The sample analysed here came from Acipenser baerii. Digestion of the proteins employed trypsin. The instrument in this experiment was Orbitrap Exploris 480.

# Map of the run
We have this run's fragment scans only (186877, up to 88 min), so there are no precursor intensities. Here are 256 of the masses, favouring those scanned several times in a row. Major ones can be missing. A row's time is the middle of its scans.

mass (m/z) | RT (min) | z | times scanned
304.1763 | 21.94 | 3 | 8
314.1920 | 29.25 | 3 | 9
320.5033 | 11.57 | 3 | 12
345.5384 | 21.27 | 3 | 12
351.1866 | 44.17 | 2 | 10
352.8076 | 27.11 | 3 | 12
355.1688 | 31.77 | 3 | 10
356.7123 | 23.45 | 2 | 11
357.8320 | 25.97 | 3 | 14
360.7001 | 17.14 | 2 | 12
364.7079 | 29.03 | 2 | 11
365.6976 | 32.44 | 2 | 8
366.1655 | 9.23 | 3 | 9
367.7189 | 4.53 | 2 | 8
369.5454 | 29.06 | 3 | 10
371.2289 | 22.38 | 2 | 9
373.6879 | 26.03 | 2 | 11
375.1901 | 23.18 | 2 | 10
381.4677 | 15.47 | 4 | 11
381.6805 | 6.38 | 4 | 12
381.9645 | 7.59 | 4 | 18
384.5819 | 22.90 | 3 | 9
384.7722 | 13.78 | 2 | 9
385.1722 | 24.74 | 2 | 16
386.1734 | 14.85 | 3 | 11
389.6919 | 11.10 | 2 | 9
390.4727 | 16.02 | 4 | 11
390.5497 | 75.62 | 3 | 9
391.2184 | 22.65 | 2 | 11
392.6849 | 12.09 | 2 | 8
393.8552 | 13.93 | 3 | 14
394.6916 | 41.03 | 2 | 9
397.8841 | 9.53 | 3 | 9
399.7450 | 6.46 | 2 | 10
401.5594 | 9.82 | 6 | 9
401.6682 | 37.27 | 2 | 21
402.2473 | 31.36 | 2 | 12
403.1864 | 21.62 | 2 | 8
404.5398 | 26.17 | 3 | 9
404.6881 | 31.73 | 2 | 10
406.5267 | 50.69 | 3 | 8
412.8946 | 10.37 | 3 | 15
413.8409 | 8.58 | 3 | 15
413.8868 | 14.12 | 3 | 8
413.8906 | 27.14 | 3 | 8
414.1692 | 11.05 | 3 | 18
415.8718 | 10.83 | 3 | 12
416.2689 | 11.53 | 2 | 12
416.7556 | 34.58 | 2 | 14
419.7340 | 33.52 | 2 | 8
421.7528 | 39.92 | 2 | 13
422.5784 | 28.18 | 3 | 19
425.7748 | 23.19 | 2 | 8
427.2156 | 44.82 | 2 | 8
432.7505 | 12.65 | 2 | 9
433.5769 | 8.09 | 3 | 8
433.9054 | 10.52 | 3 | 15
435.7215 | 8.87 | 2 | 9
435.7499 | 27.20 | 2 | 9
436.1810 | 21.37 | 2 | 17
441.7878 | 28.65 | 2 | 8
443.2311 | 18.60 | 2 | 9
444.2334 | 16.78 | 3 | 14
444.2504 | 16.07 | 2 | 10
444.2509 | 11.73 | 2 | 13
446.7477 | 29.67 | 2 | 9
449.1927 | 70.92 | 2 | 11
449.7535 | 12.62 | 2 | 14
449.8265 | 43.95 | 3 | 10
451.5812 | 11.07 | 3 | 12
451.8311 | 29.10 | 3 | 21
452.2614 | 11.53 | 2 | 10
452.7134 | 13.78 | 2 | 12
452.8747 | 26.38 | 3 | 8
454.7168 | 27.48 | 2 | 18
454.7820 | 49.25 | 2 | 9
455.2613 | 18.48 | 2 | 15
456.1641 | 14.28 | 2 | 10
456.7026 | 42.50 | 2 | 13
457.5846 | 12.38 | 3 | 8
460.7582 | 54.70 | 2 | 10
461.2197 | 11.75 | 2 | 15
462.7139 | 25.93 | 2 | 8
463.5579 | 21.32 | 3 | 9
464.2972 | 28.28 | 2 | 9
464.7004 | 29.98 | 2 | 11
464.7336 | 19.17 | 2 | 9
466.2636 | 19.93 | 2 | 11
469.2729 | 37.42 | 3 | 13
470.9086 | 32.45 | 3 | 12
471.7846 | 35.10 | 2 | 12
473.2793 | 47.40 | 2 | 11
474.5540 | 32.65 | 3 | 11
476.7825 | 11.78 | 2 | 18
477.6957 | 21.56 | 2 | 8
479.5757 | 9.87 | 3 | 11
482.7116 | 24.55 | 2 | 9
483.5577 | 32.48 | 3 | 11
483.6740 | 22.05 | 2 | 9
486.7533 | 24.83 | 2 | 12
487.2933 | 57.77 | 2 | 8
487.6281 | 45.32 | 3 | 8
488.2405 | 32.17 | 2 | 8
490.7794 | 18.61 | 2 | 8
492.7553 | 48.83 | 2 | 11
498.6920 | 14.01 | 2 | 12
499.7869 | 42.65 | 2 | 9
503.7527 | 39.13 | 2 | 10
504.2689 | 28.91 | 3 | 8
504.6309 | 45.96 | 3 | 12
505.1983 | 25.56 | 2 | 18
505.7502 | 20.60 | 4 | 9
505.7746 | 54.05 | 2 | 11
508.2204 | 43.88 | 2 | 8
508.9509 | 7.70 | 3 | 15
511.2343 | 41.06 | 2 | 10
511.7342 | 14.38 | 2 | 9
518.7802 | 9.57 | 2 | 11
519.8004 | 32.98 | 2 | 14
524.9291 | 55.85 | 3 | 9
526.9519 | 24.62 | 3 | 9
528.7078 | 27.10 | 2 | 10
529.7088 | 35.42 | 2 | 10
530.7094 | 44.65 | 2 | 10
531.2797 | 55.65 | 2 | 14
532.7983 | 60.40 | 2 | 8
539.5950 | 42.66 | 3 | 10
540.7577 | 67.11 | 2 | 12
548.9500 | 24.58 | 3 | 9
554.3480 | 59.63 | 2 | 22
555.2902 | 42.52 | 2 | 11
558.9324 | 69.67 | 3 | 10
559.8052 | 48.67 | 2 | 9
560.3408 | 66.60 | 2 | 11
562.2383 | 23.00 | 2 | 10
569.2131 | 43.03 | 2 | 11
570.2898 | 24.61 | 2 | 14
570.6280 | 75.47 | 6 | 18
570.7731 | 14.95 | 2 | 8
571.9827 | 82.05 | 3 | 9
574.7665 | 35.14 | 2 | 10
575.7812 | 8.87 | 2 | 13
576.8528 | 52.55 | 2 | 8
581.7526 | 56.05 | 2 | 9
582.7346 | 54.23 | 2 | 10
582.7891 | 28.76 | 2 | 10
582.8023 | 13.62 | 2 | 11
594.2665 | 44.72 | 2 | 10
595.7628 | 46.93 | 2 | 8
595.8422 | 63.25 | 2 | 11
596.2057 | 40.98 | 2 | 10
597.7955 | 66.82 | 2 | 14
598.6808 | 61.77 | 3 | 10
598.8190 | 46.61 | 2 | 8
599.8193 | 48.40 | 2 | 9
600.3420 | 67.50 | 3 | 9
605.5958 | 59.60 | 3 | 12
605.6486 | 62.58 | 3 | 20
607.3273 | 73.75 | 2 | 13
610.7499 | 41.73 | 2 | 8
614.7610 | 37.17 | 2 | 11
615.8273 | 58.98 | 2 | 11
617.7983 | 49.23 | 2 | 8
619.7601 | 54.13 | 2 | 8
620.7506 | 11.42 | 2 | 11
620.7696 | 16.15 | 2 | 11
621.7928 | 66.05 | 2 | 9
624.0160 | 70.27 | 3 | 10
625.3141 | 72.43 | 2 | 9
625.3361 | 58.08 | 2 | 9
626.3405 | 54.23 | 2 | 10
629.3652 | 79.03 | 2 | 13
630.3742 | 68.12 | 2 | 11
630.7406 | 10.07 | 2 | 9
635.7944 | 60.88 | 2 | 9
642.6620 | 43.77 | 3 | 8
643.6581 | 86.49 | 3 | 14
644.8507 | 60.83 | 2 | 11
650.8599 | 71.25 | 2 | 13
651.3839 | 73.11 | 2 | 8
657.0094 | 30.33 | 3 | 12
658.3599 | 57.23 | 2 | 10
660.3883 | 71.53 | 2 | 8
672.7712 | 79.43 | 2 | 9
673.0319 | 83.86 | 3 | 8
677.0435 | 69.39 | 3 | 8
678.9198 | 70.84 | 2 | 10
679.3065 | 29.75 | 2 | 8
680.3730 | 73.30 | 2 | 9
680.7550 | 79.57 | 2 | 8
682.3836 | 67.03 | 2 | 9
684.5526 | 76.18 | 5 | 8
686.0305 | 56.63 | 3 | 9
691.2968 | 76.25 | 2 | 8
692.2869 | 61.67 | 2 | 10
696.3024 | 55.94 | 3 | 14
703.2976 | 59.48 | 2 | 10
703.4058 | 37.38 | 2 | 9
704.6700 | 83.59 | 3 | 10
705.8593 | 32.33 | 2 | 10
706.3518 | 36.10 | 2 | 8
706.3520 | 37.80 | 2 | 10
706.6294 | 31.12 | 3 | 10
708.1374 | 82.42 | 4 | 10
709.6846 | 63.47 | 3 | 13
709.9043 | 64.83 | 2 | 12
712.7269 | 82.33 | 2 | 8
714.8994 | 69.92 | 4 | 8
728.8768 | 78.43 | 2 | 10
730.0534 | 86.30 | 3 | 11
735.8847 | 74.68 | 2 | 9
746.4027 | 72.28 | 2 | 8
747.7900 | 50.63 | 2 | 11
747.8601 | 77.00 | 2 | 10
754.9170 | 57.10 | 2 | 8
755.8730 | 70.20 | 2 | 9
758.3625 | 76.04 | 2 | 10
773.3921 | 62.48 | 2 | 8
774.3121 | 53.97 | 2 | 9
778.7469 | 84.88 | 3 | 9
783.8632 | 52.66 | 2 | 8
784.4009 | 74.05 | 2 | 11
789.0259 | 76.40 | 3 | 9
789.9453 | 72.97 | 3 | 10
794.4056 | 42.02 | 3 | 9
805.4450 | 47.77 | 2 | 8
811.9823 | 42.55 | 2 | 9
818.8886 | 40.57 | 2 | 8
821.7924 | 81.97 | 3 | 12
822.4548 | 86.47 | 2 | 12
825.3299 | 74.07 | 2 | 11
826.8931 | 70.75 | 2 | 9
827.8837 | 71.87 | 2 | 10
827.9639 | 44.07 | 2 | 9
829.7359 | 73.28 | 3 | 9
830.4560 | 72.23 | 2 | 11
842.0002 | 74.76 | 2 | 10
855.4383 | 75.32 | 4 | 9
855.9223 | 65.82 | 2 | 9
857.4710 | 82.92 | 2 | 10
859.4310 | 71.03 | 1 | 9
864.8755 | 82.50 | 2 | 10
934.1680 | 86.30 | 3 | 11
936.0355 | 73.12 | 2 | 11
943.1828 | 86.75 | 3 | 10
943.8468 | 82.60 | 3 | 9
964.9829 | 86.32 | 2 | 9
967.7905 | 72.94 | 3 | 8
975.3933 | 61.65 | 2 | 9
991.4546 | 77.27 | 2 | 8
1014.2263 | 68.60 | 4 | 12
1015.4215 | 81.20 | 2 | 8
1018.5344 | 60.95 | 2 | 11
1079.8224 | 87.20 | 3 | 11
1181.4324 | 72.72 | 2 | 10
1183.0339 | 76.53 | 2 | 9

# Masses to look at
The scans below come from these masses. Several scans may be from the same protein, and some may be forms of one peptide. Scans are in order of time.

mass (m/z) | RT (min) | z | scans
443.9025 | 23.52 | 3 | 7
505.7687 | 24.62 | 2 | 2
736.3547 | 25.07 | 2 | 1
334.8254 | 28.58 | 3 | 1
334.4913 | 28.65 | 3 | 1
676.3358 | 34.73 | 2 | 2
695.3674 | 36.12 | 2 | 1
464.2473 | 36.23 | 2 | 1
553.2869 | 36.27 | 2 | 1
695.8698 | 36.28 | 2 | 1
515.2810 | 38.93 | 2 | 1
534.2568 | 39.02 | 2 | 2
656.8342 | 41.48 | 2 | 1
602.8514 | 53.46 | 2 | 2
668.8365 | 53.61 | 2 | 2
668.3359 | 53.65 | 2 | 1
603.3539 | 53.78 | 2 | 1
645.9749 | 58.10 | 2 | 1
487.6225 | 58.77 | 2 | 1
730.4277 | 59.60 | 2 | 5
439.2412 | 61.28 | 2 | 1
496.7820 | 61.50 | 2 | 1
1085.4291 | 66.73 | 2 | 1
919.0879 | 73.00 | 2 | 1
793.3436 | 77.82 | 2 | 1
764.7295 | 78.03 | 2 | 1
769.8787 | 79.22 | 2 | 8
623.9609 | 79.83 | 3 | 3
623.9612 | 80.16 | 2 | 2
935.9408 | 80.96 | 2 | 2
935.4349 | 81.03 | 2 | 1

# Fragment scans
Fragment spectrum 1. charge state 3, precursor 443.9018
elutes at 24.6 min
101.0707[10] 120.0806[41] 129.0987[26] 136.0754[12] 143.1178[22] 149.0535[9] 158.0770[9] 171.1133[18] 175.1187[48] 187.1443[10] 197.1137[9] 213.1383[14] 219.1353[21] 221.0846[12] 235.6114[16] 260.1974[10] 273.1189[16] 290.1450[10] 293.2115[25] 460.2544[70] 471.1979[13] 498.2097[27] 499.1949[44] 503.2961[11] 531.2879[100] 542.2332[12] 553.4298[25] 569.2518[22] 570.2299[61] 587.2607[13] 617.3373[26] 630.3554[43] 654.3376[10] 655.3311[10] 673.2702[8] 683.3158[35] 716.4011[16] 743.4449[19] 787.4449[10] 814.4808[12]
Fragment assignments: 531.2879 -> y5; 460.2544 -> y4; 570.2299 -> b5-NH3; 175.1187 -> y1; 499.1949 -> b4-NH3; 630.3554 -> y6; 683.3158 -> b6-NH3; 498.2097 -> b4-H2O; 569.2518 -> b5-H2O; 143.1178 -> internal VA-CO; 743.4449 -> y7; 171.1133 -> internal VA; 273.1189 -> y2-NH3; 587.2607 -> b5; 814.4808 -> y8; 136.0754 -> Y immonium; 101.0707 -> a1; 290.1450 -> y2
Peptide matches:
1. QYSHALVAGIDR, high
From: Large ribosomal subunit protein eL27 (EOD39_13402, A0A662YP54, Acipenser ruthenus)

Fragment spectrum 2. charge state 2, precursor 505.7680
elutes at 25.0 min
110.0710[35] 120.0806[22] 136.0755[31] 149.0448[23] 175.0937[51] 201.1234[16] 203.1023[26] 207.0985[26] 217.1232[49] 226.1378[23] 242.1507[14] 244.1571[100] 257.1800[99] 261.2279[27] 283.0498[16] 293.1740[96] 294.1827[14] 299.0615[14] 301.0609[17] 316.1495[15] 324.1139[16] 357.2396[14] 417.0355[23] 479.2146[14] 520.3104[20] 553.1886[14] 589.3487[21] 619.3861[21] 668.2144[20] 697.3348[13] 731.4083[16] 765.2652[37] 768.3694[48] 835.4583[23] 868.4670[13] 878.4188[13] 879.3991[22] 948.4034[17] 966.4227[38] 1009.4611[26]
Fragment assignments: 768.3694 -> y7; 120.0806 -> F immonium; 879.3991 -> y8-NH3; 242.1507 -> b2; 294.1827 -> y2; 878.4188 -> y8-H2O; 697.3348 -> y6
Peptide matches:
1. IQASNMAFK via the M+1 peak, low
From: Transgelin (EOD39_20541, A0A444UV48, Acipenser ruthenus), if the peptide is right

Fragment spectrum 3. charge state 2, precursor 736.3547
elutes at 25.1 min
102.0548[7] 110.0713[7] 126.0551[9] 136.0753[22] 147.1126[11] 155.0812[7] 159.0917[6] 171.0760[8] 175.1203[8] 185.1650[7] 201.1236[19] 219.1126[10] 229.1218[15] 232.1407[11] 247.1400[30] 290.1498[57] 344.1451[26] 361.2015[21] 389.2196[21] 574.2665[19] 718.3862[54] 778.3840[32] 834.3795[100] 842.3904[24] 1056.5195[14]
Fragment assignments: nothing assigned
Peptide matches: no peptide assigned

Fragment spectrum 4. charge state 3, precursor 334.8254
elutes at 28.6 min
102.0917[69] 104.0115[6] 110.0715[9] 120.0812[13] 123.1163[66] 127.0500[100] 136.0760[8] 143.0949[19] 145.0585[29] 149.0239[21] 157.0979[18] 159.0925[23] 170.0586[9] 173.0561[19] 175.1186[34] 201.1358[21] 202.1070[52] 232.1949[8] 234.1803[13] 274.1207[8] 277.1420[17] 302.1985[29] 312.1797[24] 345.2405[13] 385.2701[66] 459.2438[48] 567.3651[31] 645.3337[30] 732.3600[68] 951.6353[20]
Fragment assignments: 732.3600 -> y5; 459.2438 -> y3; 175.1186 -> y1; 645.3337 -> y4; 145.0585 -> a2; 312.1797 -> y2; 159.0925 -> W immonium; 173.0561 -> b2; 277.1420 -> y6^3; 120.0812 -> F immonium; 110.0715 -> H immonium
Peptide matches:
1. GDPSWFHR via the M+1 peak, high
From: Transgelin (EOD39_20541, A0A444UV48, Acipenser ruthenus)

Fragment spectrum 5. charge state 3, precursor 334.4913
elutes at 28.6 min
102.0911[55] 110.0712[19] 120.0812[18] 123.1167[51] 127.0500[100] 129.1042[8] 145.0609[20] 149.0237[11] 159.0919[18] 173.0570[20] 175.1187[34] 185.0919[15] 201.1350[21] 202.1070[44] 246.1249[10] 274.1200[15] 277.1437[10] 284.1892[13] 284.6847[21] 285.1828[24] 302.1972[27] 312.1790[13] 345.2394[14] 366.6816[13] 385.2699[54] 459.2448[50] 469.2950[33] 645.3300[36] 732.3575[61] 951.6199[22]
Fragment assignments: 732.3575 -> y5; 459.2448 -> y3; 645.3300 -> y4; 175.1187 -> y1; 173.0570 -> b2; 145.0609 -> a2; 110.0712 -> H immonium; 159.0919 -> W immonium; 120.0812 -> F immonium; 312.1790 -> y2; 366.6816 -> y5^2; 277.1437 -> y6^3
Peptide matches:
1. GDPSWFHR, high
From: Transgelin (EOD39_20541, A0A444UV48, Acipenser ruthenus)

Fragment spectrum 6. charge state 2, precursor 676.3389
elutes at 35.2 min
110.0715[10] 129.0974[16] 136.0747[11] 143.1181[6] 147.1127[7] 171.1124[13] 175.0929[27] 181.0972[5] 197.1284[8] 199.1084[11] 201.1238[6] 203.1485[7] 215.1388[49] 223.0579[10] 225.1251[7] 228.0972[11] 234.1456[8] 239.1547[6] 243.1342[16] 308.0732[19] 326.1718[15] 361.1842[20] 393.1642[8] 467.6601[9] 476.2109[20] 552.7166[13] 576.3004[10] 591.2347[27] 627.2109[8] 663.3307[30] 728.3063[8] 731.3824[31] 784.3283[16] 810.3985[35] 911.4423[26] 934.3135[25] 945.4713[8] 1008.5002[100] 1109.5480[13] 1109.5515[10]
Fragment assignments: 1008.5002 -> y10; 215.1388 -> a2; 810.3985 -> y8; 663.3307 -> y7; 911.4423 -> y9; 243.1342 -> b2; 326.1718 -> b3-H2O; 171.1124 -> internal TP-CO; 1109.5480 -> y11; 199.1084 -> internal TP; 576.3004 -> y6; 234.1456 -> y2; 147.1127 -> y1; 225.1251 -> b2-H2O; 181.0972 -> internal TP-H2O
Peptide matches:
1. EITPTFSAGDVSK, high
From: DNA replication licensing factor MCM3 (EOD39_2340, A0A444U206, Acipenser ruthenus)
Looks chimeric with: TC(mmts)GLC(mmts)GHNDGER/2 at m/z 677.24, with 308.0732 -> b3; 361.1842 -> y3; 476.2109 -> y4; 784.3283 -> y7

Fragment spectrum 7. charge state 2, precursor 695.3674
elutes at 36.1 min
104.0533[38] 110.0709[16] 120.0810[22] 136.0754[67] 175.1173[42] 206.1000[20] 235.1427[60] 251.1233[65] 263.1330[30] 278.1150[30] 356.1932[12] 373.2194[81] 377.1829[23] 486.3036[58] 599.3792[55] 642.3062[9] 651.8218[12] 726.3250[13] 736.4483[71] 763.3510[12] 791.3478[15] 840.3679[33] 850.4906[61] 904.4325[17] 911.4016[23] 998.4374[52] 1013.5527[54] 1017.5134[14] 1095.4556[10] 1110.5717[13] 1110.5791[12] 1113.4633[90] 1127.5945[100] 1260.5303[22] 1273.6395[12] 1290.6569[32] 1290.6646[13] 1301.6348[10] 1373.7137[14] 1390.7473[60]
Fragment assignments: 1127.5945 -> y9; 373.2194 -> y3; 736.4483 -> y6; 136.0754 -> Y immonium; 850.4906 -> y7; 235.1427 -> a2; 486.3036 -> y4; 1013.5527 -> y8; 175.1173 -> y1; 1290.6569 -> y10; 278.1150 -> internal YN; 377.1829 -> b3; 904.4325 -> b7; 110.0709 -> H immonium; 791.3478 -> b6; 1017.5134 -> b8; 1110.5717 -> y9-NH3; 763.3510 -> a6; 356.1932 -> y3-NH3; 1273.6395 -> y10-NH3
Peptide matches:
1. VYNYNHLLPTR, high
From: Large ribosomal subunit protein eL27 (EOD39_13402, A0A662YP54, Acipenser ruthenus)

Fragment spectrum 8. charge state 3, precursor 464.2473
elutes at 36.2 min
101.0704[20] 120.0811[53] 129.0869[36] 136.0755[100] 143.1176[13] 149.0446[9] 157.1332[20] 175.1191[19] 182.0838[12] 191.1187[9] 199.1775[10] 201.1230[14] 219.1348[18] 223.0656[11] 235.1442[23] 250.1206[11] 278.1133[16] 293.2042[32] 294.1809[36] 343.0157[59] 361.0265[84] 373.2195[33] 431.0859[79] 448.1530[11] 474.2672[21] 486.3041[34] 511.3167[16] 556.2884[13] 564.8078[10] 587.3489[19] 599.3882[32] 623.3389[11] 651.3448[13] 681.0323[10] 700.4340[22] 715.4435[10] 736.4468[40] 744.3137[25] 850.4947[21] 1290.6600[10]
Fragment assignments: 136.0755 -> Y immonium; 736.4468 -> y6; 486.3041 -> y4; 373.2195 -> y3; 599.3882 -> y5; 235.1442 -> a2; 850.4947 -> y7; 175.1191 -> y1; 1290.6600 -> y10
Peptide matches:
1. VYNYNHLLPTR via the M+1 peak, high
From: Large ribosomal subunit protein eL27 (EOD39_13402, A0A662YP54, Acipenser ruthenus)

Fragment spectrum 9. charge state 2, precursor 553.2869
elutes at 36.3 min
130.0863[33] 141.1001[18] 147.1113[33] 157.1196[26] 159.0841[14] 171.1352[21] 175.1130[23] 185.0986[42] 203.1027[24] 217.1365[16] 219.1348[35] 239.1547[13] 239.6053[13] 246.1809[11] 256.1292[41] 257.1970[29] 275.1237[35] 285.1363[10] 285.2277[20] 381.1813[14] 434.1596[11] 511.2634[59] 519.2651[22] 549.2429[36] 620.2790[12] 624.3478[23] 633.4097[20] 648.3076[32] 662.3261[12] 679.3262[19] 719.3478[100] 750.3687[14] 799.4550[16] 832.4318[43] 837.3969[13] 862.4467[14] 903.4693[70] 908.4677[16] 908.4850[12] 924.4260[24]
Fragment assignments: 719.3478 -> y6; 903.4693 -> y8; 832.4318 -> y7; 256.1292 -> b3-H2O; 648.3076 -> y5; 203.1027 -> b2; 519.2651 -> y4
Peptide matches:
1. TTAIAEAWSR, high
From: Tubulin alpha-1C chain (EOD39_8755, A0A444U2W1, Acipenser ruthenus)

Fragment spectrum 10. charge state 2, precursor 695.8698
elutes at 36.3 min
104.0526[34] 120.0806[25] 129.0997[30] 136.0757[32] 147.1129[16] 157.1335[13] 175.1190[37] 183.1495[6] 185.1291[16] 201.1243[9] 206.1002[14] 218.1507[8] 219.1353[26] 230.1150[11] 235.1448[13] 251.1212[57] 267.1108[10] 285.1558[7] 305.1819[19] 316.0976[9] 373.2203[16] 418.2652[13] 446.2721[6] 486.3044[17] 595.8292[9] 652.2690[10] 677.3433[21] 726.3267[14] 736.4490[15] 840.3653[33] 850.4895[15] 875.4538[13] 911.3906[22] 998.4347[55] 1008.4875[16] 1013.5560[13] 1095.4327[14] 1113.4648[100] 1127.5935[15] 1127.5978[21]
Fragment assignments: 175.1190 -> y1; 136.0757 -> Y immonium; 486.3044 -> y4; 373.2203 -> y3; 850.4895 -> y7; 736.4490 -> y6; 1127.5935 -> y9; 235.1448 -> a2; 1013.5560 -> y8
Peptide matches:
1. VYNYNHLLPTR via the M+1 peak, high
From: Large ribosomal subunit protein eL27 (EOD39_13402, A0A662YP54, Acipenser ruthenus)

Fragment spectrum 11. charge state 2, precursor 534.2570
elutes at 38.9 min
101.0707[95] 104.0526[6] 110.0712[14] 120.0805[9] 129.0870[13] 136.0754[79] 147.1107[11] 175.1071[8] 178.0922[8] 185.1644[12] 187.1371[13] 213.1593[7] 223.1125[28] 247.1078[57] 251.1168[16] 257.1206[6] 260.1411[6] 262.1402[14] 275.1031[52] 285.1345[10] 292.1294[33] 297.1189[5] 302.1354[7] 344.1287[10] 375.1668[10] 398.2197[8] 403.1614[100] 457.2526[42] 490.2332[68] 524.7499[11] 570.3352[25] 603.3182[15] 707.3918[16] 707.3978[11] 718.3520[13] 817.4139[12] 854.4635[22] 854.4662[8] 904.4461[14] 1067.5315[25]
Fragment assignments: 136.0754 -> Y immonium; 490.2332 -> y4; 603.3182 -> y5; 262.1402 -> y2; 904.4461 -> y8; 718.3520 -> y6; 817.4139 -> y7; 147.1107 -> y1; 375.1668 -> y3-H2O; 344.1287 -> internal PMD; 302.1354 -> internal SVD; 104.0526 -> M immonium
Peptide matches:
1. YSVDIPMDK, high
From: Large ribosomal subunit protein eL27 (EOD39_13402, A0A662YP54, Acipenser ruthenus)

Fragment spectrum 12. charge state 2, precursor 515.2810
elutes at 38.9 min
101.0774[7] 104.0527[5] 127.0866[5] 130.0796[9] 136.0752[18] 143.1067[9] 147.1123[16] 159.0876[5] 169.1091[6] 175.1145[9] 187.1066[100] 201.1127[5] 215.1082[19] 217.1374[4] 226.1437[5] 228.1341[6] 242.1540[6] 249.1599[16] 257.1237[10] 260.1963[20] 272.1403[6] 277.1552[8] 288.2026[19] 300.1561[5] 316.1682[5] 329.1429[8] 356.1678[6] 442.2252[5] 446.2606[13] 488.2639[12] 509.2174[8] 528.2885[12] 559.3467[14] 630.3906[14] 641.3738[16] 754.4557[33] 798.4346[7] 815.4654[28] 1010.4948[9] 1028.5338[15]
Fragment assignments: 187.1066 -> a2; 815.4654 -> y8; 260.1963 -> y2; 147.1123 -> y1; 630.3906 -> y6; 559.3467 -> y5; 446.2606 -> y4; 257.1237 -> internal NAA; 329.1429 -> b3; 798.4346 -> y8-NH3; 300.1561 -> internal IAN(deam)
Peptide matches:
1. DVNAAIAN(deam)IK, high
From: Tubulin alpha-1C chain (EOD39_8755, A0A444U2W1, Acipenser ruthenus)

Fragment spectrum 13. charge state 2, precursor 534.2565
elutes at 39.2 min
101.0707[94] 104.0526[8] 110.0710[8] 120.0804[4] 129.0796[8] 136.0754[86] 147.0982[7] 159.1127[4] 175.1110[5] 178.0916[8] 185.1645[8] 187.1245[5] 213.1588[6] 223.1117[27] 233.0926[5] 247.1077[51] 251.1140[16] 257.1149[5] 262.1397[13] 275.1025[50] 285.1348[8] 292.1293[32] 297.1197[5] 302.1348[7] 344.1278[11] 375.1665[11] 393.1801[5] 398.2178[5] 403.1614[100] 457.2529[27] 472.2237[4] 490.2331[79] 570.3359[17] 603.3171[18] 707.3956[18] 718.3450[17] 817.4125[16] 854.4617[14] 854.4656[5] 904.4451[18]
The same precursor as scan 11 and at about the same time. Recurring here: scan 11's y2, y4, y5, y6, y7 and y8.
Fragment assignments: 136.0754 -> Y immonium; 490.2331 -> y4; 603.3171 -> y5; 904.4451 -> y8; 718.3450 -> y6; 817.4125 -> y7; 262.1397 -> y2; 344.1278 -> internal PMD; 375.1665 -> y3-H2O; 104.0526 -> M immonium; 302.1348 -> internal SVD; 233.0926 -> b2-H2O; 393.1801 -> y3; 472.2237 -> y4-H2O
Peptide matches:
1. YSVDIPMDK, high
From: Large ribosomal subunit protein eL27 (EOD39_13402, A0A662YP54, Acipenser ruthenus)

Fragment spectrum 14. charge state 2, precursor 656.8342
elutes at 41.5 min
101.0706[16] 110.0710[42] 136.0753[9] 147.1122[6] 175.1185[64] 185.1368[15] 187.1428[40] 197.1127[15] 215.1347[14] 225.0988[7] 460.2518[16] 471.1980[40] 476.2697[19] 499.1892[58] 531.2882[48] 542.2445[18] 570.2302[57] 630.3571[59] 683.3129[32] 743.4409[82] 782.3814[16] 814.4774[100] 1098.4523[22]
Relative to scan 1, this peptide measures about 17.03 Da lighter. Recurring here: that scan's y1, y4, y5, y6, y7 and y8. Moved by the same mass: that scan's b5 to 570.2302.
Fragment assignments: 814.4774 -> y8; 743.4409 -> y7; 175.1185 -> y1; 630.3571 -> y6; 499.1892 -> b4; 570.2302 -> b5; 531.2882 -> y5; 110.0710 -> H immonium; 471.1980 -> a4; 683.3129 -> b6; 476.2697 -> y9^2; 460.2518 -> y4; 782.3814 -> b7; 101.0706 -> Q immonium; 136.0753 -> Y immonium; 225.0988 -> internal SH
Peptide matches:
1. (pyro)-QYSHALVAGIDR, high
From: Large ribosomal subunit protein eL27 (EOD39_13402, A0A662YP54, Acipenser ruthenus)

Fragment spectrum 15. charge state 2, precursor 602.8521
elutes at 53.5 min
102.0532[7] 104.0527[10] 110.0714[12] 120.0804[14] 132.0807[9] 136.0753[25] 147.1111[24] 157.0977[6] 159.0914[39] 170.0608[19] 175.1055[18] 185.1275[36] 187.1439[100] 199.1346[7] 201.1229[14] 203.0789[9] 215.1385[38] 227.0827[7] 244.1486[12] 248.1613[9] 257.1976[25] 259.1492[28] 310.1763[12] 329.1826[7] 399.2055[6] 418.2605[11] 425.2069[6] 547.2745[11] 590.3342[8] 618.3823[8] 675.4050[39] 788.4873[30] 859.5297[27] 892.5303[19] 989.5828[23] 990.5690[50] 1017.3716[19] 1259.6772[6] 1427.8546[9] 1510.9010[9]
Fragment assignments: 187.1439 -> a2; 990.5690 -> y10; 675.4050 -> y7; 215.1385 -> b2; 185.1275 -> internal AL; 788.4873 -> y8; 859.5297 -> y9; 147.1111 -> y1; 201.1229 -> internal SI; 418.2605 -> y4; 104.0527 -> M immonium; 248.1613 -> y2; 618.3823 -> y6; 329.1826 -> internal ALGS; 399.2055 -> b4-H2O
Peptide matches:
1. TIMALGSIAVTK, high
From: Transgelin (EOD39_20541, A0A444UV48, Acipenser ruthenus)

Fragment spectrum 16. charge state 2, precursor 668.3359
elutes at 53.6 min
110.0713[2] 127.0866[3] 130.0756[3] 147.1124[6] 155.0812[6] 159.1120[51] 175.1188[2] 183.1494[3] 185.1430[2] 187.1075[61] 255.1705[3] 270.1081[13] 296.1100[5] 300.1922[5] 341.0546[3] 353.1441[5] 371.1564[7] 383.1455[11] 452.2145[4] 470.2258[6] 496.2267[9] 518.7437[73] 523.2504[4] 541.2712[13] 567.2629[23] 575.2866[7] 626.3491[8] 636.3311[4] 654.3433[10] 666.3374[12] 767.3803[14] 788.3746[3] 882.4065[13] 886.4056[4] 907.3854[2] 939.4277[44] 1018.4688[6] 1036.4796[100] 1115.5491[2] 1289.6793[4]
Fragment assignments: 1036.4796 -> y10; 518.7437 -> y10^2; 187.1075 -> b2; 159.1120 -> a2; 939.4277 -> y9; 567.2629 -> y5; 767.3803 -> y7; 882.4065 -> y8; 270.1081 -> internal PGD; 666.3374 -> y6; 383.1455 -> y3; 496.2267 -> y4; 575.2866 -> y11^2; 371.1564 -> internal PGDT; 1018.4688 -> y10-H2O; 155.0812 -> internal PG; 470.2258 -> internal PGDTV; 147.1124 -> y1; 300.1922 -> b3; 296.1100 -> y2; 127.0866 -> internal PG-CO
Peptide matches:
1. SVLPGDTVALSC(mmts)K, high
From: Major histocompatibility complex class I-related gene protein (EOD39_18217, A0A444V197, Acipenser ruthenus)

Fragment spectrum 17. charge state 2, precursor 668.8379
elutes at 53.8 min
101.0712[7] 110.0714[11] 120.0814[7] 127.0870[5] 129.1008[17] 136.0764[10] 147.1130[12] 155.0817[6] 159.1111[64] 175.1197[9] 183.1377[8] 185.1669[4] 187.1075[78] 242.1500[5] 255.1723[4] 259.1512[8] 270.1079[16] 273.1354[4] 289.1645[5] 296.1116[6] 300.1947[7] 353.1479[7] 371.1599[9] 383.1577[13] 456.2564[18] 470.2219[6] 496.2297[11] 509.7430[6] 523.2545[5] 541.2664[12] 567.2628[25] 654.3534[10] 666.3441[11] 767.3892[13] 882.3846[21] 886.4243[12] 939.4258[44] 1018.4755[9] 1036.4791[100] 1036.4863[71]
Fragment assignments: 1036.4791 -> y10; 187.1075 -> b2; 159.1111 -> a2; 939.4258 -> y9; 567.2628 -> y5; 270.1079 -> internal PGD; 767.3892 -> y7; 541.2664 -> internal PGDTVA; 147.1130 -> y1; 666.3441 -> y6; 496.2297 -> y4; 1018.4755 -> y10-H2O; 371.1599 -> internal PGDT; 300.1947 -> b3; 470.2219 -> y9^2; 509.7430 -> y10-H2O^2; 155.0817 -> internal PG; 296.1116 -> y2; 127.0870 -> internal PG-CO
Peptide matches:
1. SVLPGDTVALSC(mmts)K via the M+1 peak, high
From: Major histocompatibility complex class I-related gene protein (EOD39_18217, A0A444V197, Acipenser ruthenus)

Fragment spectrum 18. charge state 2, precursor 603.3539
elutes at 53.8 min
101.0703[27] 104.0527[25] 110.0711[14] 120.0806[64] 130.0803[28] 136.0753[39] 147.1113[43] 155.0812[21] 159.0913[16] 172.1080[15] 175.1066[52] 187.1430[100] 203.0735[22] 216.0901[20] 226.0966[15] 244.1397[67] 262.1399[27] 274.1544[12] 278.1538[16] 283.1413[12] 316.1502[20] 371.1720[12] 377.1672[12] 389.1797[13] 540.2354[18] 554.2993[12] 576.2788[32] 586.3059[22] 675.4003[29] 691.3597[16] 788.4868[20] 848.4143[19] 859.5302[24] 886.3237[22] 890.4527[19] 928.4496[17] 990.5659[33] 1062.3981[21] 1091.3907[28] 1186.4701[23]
Fragment assignments: 187.1430 -> a2; 147.1113 -> y1; 990.5659 -> y10; 675.4003 -> y7; 104.0527 -> M immonium; 859.5302 -> y9; 788.4868 -> y8
Peptide matches:
1. TIMALGSIAVTK via the M+1 peak, medium
From: Transgelin (EOD39_20541, A0A444UV48, Acipenser ruthenus), if the peptide is right

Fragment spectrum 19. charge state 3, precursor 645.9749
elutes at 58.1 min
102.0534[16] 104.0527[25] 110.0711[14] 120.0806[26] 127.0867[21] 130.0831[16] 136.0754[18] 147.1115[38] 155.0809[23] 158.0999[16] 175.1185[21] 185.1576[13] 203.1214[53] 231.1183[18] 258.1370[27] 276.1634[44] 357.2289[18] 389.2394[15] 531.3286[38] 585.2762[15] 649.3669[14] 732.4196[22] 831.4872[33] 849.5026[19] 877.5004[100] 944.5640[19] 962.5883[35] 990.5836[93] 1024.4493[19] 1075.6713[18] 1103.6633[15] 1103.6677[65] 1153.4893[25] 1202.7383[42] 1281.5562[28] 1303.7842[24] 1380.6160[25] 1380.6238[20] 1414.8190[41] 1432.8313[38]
Fragment assignments: 203.1214 -> a2; 276.1634 -> y2; 1281.5562 -> y10; 120.0806 -> F immonium; 1380.6160 -> y11; 104.0527 -> M immonium; 1153.4893 -> y9; 175.1185 -> y1; 1024.4493 -> y8; 136.0754 -> Y immonium; 231.1183 -> b2; 102.0534 -> E immonium; 585.2762 -> y5; 110.0711 -> H immonium
Peptide matches:
1. MVNPIVQEYFEHGDTR via the M+1 peak, high
From: Programmed cell death protein 4 (EOD39_5699, A0A444UD88, Acipenser ruthenus)

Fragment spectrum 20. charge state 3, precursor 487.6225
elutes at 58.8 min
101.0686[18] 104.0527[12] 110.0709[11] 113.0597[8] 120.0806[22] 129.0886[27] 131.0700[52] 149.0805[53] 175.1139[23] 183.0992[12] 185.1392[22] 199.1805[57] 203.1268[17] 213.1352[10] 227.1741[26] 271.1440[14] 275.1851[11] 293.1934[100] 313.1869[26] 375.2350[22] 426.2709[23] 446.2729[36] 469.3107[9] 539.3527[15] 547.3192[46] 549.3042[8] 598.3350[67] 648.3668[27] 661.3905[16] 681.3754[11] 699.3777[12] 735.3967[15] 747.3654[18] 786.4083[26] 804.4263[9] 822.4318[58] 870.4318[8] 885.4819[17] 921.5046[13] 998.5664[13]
Fragment assignments: 822.4318 -> y8; 199.1805 -> a2; 547.3192 -> y5; 446.2729 -> y4; 648.3668 -> y6; 227.1741 -> b2; 313.1869 -> internal IAQ; 426.2709 -> b4; 375.2350 -> y3; 735.3967 -> y7; 539.3527 -> b5; 921.5046 -> y9; 804.4263 -> y8-H2O
Peptide matches:
1. LIAQIVSSTTASLR via the M+1 peak, high
From: Tubulin alpha-1C chain (EOD39_8755, A0A444U2W1, Acipenser ruthenus)

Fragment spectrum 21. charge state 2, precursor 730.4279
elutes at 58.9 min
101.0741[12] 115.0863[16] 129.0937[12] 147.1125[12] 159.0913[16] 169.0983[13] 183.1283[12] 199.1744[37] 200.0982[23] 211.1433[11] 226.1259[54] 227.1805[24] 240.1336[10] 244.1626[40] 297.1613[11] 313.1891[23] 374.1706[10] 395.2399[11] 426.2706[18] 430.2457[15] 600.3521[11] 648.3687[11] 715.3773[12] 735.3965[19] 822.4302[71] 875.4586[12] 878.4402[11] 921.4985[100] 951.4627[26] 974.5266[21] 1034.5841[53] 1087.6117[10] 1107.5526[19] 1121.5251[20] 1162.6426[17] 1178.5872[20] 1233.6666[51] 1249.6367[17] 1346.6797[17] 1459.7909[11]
Fragment assignments: 921.4985 -> y9; 822.4302 -> y8; 1034.5841 -> y10; 1233.6666 -> y12; 313.1891 -> internal IAQ; 735.3965 -> y7; 426.2706 -> b4; 1162.6426 -> y11; 648.3687 -> y6
Peptide matches:
1. LIAQIVSSTTASLR, high
From: Tubulin alpha-1C chain (EOD39_8755, A0A444U2W1, Acipenser ruthenus)

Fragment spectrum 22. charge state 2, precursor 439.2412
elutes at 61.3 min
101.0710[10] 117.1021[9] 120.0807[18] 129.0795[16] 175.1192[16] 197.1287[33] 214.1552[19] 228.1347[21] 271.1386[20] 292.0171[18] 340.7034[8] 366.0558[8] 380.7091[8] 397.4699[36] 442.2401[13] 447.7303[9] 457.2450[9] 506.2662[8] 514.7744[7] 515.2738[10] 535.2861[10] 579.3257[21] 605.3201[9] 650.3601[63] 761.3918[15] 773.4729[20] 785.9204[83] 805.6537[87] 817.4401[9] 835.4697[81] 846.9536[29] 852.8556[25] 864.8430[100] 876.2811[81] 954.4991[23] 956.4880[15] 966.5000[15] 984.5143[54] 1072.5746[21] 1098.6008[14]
Fragment assignments: nothing assigned
Peptide matches: none found

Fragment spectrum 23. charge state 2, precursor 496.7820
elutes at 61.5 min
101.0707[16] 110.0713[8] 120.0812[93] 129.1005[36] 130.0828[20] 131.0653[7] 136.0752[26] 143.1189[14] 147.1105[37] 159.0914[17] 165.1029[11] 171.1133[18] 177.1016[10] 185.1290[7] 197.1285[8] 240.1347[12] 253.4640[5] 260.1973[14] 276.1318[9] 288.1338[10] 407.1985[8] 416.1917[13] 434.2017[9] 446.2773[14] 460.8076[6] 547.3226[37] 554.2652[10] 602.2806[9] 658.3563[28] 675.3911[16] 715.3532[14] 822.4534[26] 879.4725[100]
Fragment assignments: 879.4725 -> y7; 120.0812 -> F immonium; 147.1105 -> y1; 547.3226 -> y4; 658.3563 -> y5-NH3; 822.4534 -> y6; 171.1133 -> b2; 159.0914 -> W immonium; 101.0707 -> Q immonium; 143.1189 -> a2; 446.2773 -> y3; 715.3532 -> b6-H2O; 260.1973 -> y2; 416.1917 -> internal QTW; 288.1338 -> internal TW; 434.2017 -> internal GFQT
Peptide matches:
1. LGFQTWLK, high
From: Transgelin (EOD39_20541, A0A444UV48, Acipenser ruthenus)

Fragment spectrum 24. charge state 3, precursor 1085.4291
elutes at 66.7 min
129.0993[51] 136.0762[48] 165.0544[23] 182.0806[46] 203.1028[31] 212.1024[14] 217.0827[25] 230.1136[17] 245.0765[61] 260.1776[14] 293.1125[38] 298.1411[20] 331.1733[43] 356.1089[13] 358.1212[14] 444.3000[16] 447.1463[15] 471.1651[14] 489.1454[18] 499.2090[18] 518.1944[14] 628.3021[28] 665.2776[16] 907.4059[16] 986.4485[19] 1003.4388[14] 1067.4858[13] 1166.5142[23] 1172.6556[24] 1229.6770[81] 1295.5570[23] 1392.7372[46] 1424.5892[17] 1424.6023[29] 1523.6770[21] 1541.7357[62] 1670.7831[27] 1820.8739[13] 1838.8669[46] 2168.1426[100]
Fragment assignments: 245.0765 -> b2; 136.0762 -> Y immonium; 182.0806 -> y1; 293.1125 -> y2-H2O; 217.0827 -> a2; 1295.5570 -> b11; 1166.5142 -> b10; 1523.6770 -> b13; 489.1454 -> internal DEED; 1424.5892 -> b12; 447.1463 -> b4; 518.1944 -> b5; 1003.4388 -> b9
Peptide matches:
1. EDMAALEKDYEEVGADSADGLDEEDEDEY via the M+2 peak, fairly high
From: Tubulin alpha-1C chain (EOD39_8755, A0A444U2W1, Acipenser ruthenus)

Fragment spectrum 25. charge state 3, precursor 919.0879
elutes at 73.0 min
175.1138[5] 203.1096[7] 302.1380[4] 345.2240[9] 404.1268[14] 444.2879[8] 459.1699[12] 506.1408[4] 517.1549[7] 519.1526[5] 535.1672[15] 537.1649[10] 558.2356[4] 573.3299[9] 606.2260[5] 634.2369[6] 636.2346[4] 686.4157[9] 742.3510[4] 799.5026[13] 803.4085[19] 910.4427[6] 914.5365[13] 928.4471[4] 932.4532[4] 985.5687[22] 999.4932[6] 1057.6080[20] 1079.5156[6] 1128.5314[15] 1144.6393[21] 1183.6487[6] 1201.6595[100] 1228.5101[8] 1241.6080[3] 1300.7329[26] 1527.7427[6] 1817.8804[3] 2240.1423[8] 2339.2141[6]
Fragment assignments: 803.4085 -> y7; 1128.5314 -> b10; 1228.5101 -> y10; 999.4932 -> b9; 1527.7427 -> b14; 910.4427 -> b8-H2O; 1079.5156 -> y9; 932.4532 -> y8; 742.3510 -> b6; 928.4471 -> b8; 1241.6080 -> b11
Peptide matches:
1. AYHEQLSVAEITNAC(mmts)FEPSNQMVK, fairly high
From: Tubulin alpha-1C chain (EOD39_8755, A0A444U2W1, Acipenser ruthenus)

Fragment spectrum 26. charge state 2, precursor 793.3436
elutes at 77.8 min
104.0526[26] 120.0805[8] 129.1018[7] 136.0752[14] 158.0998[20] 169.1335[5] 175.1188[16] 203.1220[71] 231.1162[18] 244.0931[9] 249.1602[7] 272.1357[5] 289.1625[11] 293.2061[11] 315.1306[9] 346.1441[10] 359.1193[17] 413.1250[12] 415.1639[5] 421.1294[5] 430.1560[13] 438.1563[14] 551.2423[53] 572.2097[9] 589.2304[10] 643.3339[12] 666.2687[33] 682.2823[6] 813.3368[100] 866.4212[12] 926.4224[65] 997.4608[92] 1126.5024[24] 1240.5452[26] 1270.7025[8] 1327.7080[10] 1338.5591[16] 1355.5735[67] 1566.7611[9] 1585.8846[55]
Fragment assignments: 813.3368 -> y6; 997.4608 -> y8; 203.1220 -> a2; 1355.5735 -> y11; 926.4224 -> y7; 551.2423 -> y4; 666.2687 -> y5; 1240.5452 -> y10; 104.0526 -> M immonium; 1126.5024 -> y9; 231.1162 -> b2; 359.1193 -> internal DNE; 175.1188 -> y1; 438.1563 -> y3; 430.1560 -> internal DNEA; 289.1625 -> y2; 589.2304 -> b5; 346.1441 -> b3; 244.0931 -> internal NE; 315.1306 -> internal NEA; 120.0805 -> F immonium; 421.1294 -> y3-NH3; 272.1357 -> y2-NH3
Peptide matches:
1. MVDNEAIFDIC(mmts)NR, high
From: Tubulin alpha-1C chain (EOD39_8755, A0A444U2W1, Acipenser ruthenus)

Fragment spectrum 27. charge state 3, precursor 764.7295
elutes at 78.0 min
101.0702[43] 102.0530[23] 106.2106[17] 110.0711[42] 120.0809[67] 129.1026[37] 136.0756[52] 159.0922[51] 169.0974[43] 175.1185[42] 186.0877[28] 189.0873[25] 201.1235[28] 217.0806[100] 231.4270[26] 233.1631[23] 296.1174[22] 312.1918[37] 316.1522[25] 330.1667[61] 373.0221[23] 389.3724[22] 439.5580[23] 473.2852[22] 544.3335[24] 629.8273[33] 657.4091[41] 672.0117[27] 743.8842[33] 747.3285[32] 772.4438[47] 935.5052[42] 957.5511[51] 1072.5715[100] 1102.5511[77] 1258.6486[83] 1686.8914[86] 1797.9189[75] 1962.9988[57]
Fragment assignments: 1072.5715 -> y10; 217.0806 -> b2; 1686.8914 -> y15; 1258.6486 -> y11; 1797.9189 -> y16-NH3; 120.0809 -> F immonium; 330.1667 -> b3; 957.5511 -> y9; 159.0922 -> W immonium; 772.4438 -> y7; 101.0702 -> Q immonium; 175.1185 -> y1; 657.4091 -> y6; 629.8273 -> y11^2; 743.8842 -> y13^2; 201.1235 -> internal TV; 189.0873 -> a2; 316.1522 -> internal TVD; 473.2852 -> y4
Peptide matches:
1. TDIFQTVDLWDGKDLAAVQR via the M+1 peak, high
From: Transgelin (EOD39_20541, A0A444UV48, Acipenser ruthenus)

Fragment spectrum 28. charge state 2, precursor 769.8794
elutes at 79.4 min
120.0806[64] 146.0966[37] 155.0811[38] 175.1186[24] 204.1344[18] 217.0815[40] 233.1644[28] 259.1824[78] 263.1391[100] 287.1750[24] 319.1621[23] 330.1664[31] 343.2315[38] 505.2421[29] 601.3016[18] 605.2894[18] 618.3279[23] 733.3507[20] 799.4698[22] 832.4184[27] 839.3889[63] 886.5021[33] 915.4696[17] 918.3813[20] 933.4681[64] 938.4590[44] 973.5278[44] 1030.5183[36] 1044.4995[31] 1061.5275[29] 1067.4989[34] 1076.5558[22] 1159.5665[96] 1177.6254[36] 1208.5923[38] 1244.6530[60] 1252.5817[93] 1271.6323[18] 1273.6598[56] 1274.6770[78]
Fragment assignments: 933.4681 -> y8; 120.0806 -> F immonium; 217.0815 -> b2; 1208.5923 -> y10; 330.1664 -> b3; 1044.4995 -> y9-NH3; 505.2421 -> y4; 1061.5275 -> y9; 832.4184 -> y7; 618.3279 -> y5; 319.1621 -> y3; 733.3507 -> y6; 601.3016 -> y5-NH3; 605.2894 -> b5; 204.1344 -> y2; 915.4696 -> y8-H2O
Peptide matches:
1. TDIFQTVDLWDGK via the M+1 peak, high
From: Transgelin (EOD39_20541, A0A444UV48, Acipenser ruthenus)

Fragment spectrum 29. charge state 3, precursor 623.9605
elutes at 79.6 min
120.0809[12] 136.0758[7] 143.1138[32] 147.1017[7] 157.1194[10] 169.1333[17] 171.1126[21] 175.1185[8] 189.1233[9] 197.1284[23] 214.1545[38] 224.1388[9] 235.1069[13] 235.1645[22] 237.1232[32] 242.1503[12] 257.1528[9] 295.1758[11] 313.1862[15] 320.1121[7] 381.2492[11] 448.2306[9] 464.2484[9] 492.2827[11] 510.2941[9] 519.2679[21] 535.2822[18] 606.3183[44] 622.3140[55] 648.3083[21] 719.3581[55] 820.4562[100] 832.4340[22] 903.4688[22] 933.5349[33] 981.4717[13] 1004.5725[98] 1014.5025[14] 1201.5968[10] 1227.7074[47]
Against scan 9, the neutral mass is about 764.30 Da heavier. Recurring here: scan 9's y4, y5, y6, y7 and y8.
Fragment assignments: 719.3581 -> y6; 832.4340 -> y7; 903.4688 -> y8; 648.3083 -> y5; 519.2679 -> y4; 171.1126 -> b2; 1201.5968 -> y11-H2O; 448.2306 -> y3; 175.1185 -> y1; 320.1121 -> b3
Peptide matches:
1. AVC(mmts)MLSNTTAIAEAWSR, high
From: Tubulin alpha-1C chain (EOD39_8755, A0A444U2W1, Acipenser ruthenus)
Looks chimeric with: QIAITLAATSTR/2 at m/z 623.36, with 242.1503 -> b2; 313.1862 -> b3; 464.2484 -> y4; 535.2822 -> y5; 606.3183 -> y6; 820.4562 -> y8; 933.5349 -> y9; 1004.5725 -> y10

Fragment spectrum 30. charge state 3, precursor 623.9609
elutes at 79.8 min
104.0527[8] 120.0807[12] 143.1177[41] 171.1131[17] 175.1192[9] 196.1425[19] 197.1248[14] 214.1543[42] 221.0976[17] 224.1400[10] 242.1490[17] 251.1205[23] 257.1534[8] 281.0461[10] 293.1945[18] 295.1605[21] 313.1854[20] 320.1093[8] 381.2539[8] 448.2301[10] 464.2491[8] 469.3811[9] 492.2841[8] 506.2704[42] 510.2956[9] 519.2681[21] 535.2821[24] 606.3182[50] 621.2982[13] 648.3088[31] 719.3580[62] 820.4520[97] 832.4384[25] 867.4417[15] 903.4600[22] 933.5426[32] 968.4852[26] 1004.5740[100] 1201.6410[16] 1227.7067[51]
Same precursor as scan 29 and at about the same time. Shared peaks include scan 29's b3, y1, y3, y4, y5, y6, y7 and y8.
Fragment assignments: 719.3580 -> y6; 143.1177 -> a2; 648.3088 -> y5; 832.4384 -> y7; 903.4600 -> y8; 519.2681 -> y4; 171.1131 -> b2; 448.2301 -> y3; 175.1192 -> y1; 104.0527 -> M immonium; 320.1093 -> b3
Peptide matches:
1. AVC(mmts)MLSNTTAIAEAWSR, high
From: Tubulin alpha-1C chain (EOD39_8755, A0A444U2W1, Acipenser ruthenus)
Looks chimeric with: QIAITLAATSTR/2 at m/z 623.36, with 242.1490 -> b2; 313.1854 -> b3; 464.2491 -> y4; 535.2821 -> y5; 606.3182 -> y6; 820.4520 -> y8; 933.5426 -> y9; 1004.5740 -> y10

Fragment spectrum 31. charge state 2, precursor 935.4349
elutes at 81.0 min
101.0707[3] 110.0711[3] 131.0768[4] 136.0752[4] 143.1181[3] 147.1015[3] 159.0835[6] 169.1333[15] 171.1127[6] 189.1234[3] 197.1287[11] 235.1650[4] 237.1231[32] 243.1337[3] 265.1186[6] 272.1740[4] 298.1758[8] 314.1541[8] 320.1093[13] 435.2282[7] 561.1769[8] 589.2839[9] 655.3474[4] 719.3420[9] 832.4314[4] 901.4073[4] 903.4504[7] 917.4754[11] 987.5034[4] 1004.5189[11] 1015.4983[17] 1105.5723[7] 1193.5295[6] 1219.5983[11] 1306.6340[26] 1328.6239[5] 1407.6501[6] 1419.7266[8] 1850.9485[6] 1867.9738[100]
Same neutral mass as scan 29, in a different charge state. Shared peaks include that scan's b2, b3, y6, y7 and y8.
Fragment assignments: 1306.6340 -> y12; 320.1093 -> b3; 1004.5189 -> y9; 1219.5983 -> y11; 719.3420 -> y6; 1419.7266 -> y13; 1105.5723 -> y10; 903.4504 -> y8; 171.1127 -> b2; 832.4314 -> y7; 987.5034 -> y9-NH3; 143.1181 -> a2
Peptide matches:
1. AVC(mmts)MLSNTTAIAEAWSR, high
From: Tubulin alpha-1C chain (EOD39_8755, A0A444U2W1, Acipenser ruthenus)

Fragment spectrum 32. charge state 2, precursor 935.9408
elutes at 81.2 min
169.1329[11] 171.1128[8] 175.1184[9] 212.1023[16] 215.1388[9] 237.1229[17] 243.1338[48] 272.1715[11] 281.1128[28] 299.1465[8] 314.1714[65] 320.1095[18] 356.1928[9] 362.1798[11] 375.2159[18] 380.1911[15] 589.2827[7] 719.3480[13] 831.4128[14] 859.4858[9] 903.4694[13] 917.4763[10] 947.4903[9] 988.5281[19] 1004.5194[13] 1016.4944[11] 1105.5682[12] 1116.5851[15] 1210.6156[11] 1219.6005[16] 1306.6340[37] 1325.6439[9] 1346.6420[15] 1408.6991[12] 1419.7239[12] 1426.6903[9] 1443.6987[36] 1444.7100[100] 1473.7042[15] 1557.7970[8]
Fragment assignments: 314.1714 -> internal IAE; 1306.6340 -> y12; 320.1095 -> b3; 1219.6005 -> y11; 1004.5194 -> y9; 903.4694 -> y8; 719.3480 -> y6; 1419.7239 -> y13; 1105.5682 -> y10; 175.1184 -> y1; 171.1128 -> b2
Peptide matches:
1. AVC(mmts)MLSNTTAIAEAWSR via the M+1 peak, high
From: Tubulin alpha-1C chain (EOD39_8755, A0A444U2W1, Acipenser ruthenus)

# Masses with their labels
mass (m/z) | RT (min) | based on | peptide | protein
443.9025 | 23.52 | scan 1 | QYSHALVAGIDR | Large ribosomal subunit protein eL27 (A0A662YP54)
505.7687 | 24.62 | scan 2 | IQASNMAFK via the M+1 peak (only a guess) | Transgelin (A0A444UV48), if the peptide is right
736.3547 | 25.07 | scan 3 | unknown | -
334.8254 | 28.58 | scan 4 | GDPSWFHR via the M+1 peak | Transgelin (A0A444UV48)
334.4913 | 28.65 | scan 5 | GDPSWFHR | Transgelin (A0A444UV48)
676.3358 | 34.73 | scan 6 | EITPTFSAGDVSK | DNA replication licensing factor MCM3 (A0A444U206)
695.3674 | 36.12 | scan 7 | VYNYNHLLPTR | Large ribosomal subunit protein eL27 (A0A662YP54)
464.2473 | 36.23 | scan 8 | VYNYNHLLPTR via the M+1 peak | Large ribosomal subunit protein eL27 (A0A662YP54)
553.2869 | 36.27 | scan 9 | TTAIAEAWSR | Tubulin alpha-1C chain (A0A444U2W1)
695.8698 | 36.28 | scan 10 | VYNYNHLLPTR via the M+1 peak | Large ribosomal subunit protein eL27 (A0A662YP54)
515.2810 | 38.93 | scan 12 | DVNAAIAN(deam)IK | Tubulin alpha-1C chain (A0A444U2W1)
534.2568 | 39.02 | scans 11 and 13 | YSVDIPMDK | Large ribosomal subunit protein eL27 (A0A662YP54)
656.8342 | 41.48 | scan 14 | (pyro)-QYSHALVAGIDR | Large ribosomal subunit protein eL27 (A0A662YP54)
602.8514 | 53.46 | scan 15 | TIMALGSIAVTK | Transgelin (A0A444UV48)
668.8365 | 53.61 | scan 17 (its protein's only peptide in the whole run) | SVLPGDTVALSC(mmts)K via the M+1 peak | Major histocompatibility complex class I-related gene protein (A0A444V197) (rests on one peptide)
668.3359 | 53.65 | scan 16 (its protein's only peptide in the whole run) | SVLPGDTVALSC(mmts)K | Major histocompatibility complex class I-related gene protein (A0A444V197) (rests on one peptide)
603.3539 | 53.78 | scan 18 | TIMALGSIAVTK via the M+1 peak (uncertain) | Transgelin (A0A444UV48), if the peptide is right
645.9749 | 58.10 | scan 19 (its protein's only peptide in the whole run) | MVNPIVQEYFEHGDTR via the M+1 peak | Programmed cell death protein 4 (A0A444UD88) (rests on one peptide)
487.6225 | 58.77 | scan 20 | LIAQIVSSTTASLR via the M+1 peak | Tubulin alpha-1C chain (A0A444U2W1)
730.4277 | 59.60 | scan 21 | LIAQIVSSTTASLR | Tubulin alpha-1C chain (A0A444U2W1)
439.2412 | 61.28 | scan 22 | unknown | -
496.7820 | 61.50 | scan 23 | LGFQTWLK | Transgelin (A0A444UV48)
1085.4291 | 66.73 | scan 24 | EDMAALEKDYEEVGADSADGLDEEDEDEY via the M+2 peak | Tubulin alpha-1C chain (A0A444U2W1)
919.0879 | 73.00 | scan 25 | AYHEQLSVAEITNAC(mmts)FEPSNQMVK | Tubulin alpha-1C chain (A0A444U2W1)
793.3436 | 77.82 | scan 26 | MVDNEAIFDIC(mmts)NR | Tubulin alpha-1C chain (A0A444U2W1)
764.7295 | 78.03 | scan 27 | TDIFQTVDLWDGKDLAAVQR via the M+1 peak | Transgelin (A0A444UV48)
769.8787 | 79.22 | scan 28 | TDIFQTVDLWDGK via the M+1 peak | Transgelin (A0A444UV48)
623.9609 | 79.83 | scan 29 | AVC(mmts)MLSNTTAIAEAWSR | Tubulin alpha-1C chain (A0A444U2W1)
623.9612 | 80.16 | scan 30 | AVC(mmts)MLSNTTAIAEAWSR | Tubulin alpha-1C chain (A0A444U2W1)
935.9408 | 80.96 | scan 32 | AVC(mmts)MLSNTTAIAEAWSR via the M+1 peak | Tubulin alpha-1C chain (A0A444U2W1)
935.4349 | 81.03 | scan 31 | AVC(mmts)MLSNTTAIAEAWSR | Tubulin alpha-1C chain (A0A444U2W1)

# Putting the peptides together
- Scans 1, 7, 8, 10, 11, 13 and 14: 3 peptides of Large ribosomal subunit protein eL27 (EOD39_13402, A0A662YP54, Acipenser ruthenus). These scans cover residues 37-48 and 74-93 of its 505 residues.
- Scans 4, 5, 15, 23, 27 and 28: 5 peptides of Transgelin (EOD39_20541, A0A444UV48, Acipenser ruthenus). These scans cover residues 52-59, 110-141 and 148-155 of its 203 residues. Scans 2 and 18 may belong here too.
- Scans 9, 12, 20, 21, 24, 25, 26, 29, 30, 31 and 32: 7 peptides of Tubulin alpha-1C chain (EOD39_8755, A0A444U2W1, Acipenser ruthenus). These scans cover residues 385-397, 412-425, 463-486, 509-518, 556-572 and 605-633 of its 633 residues.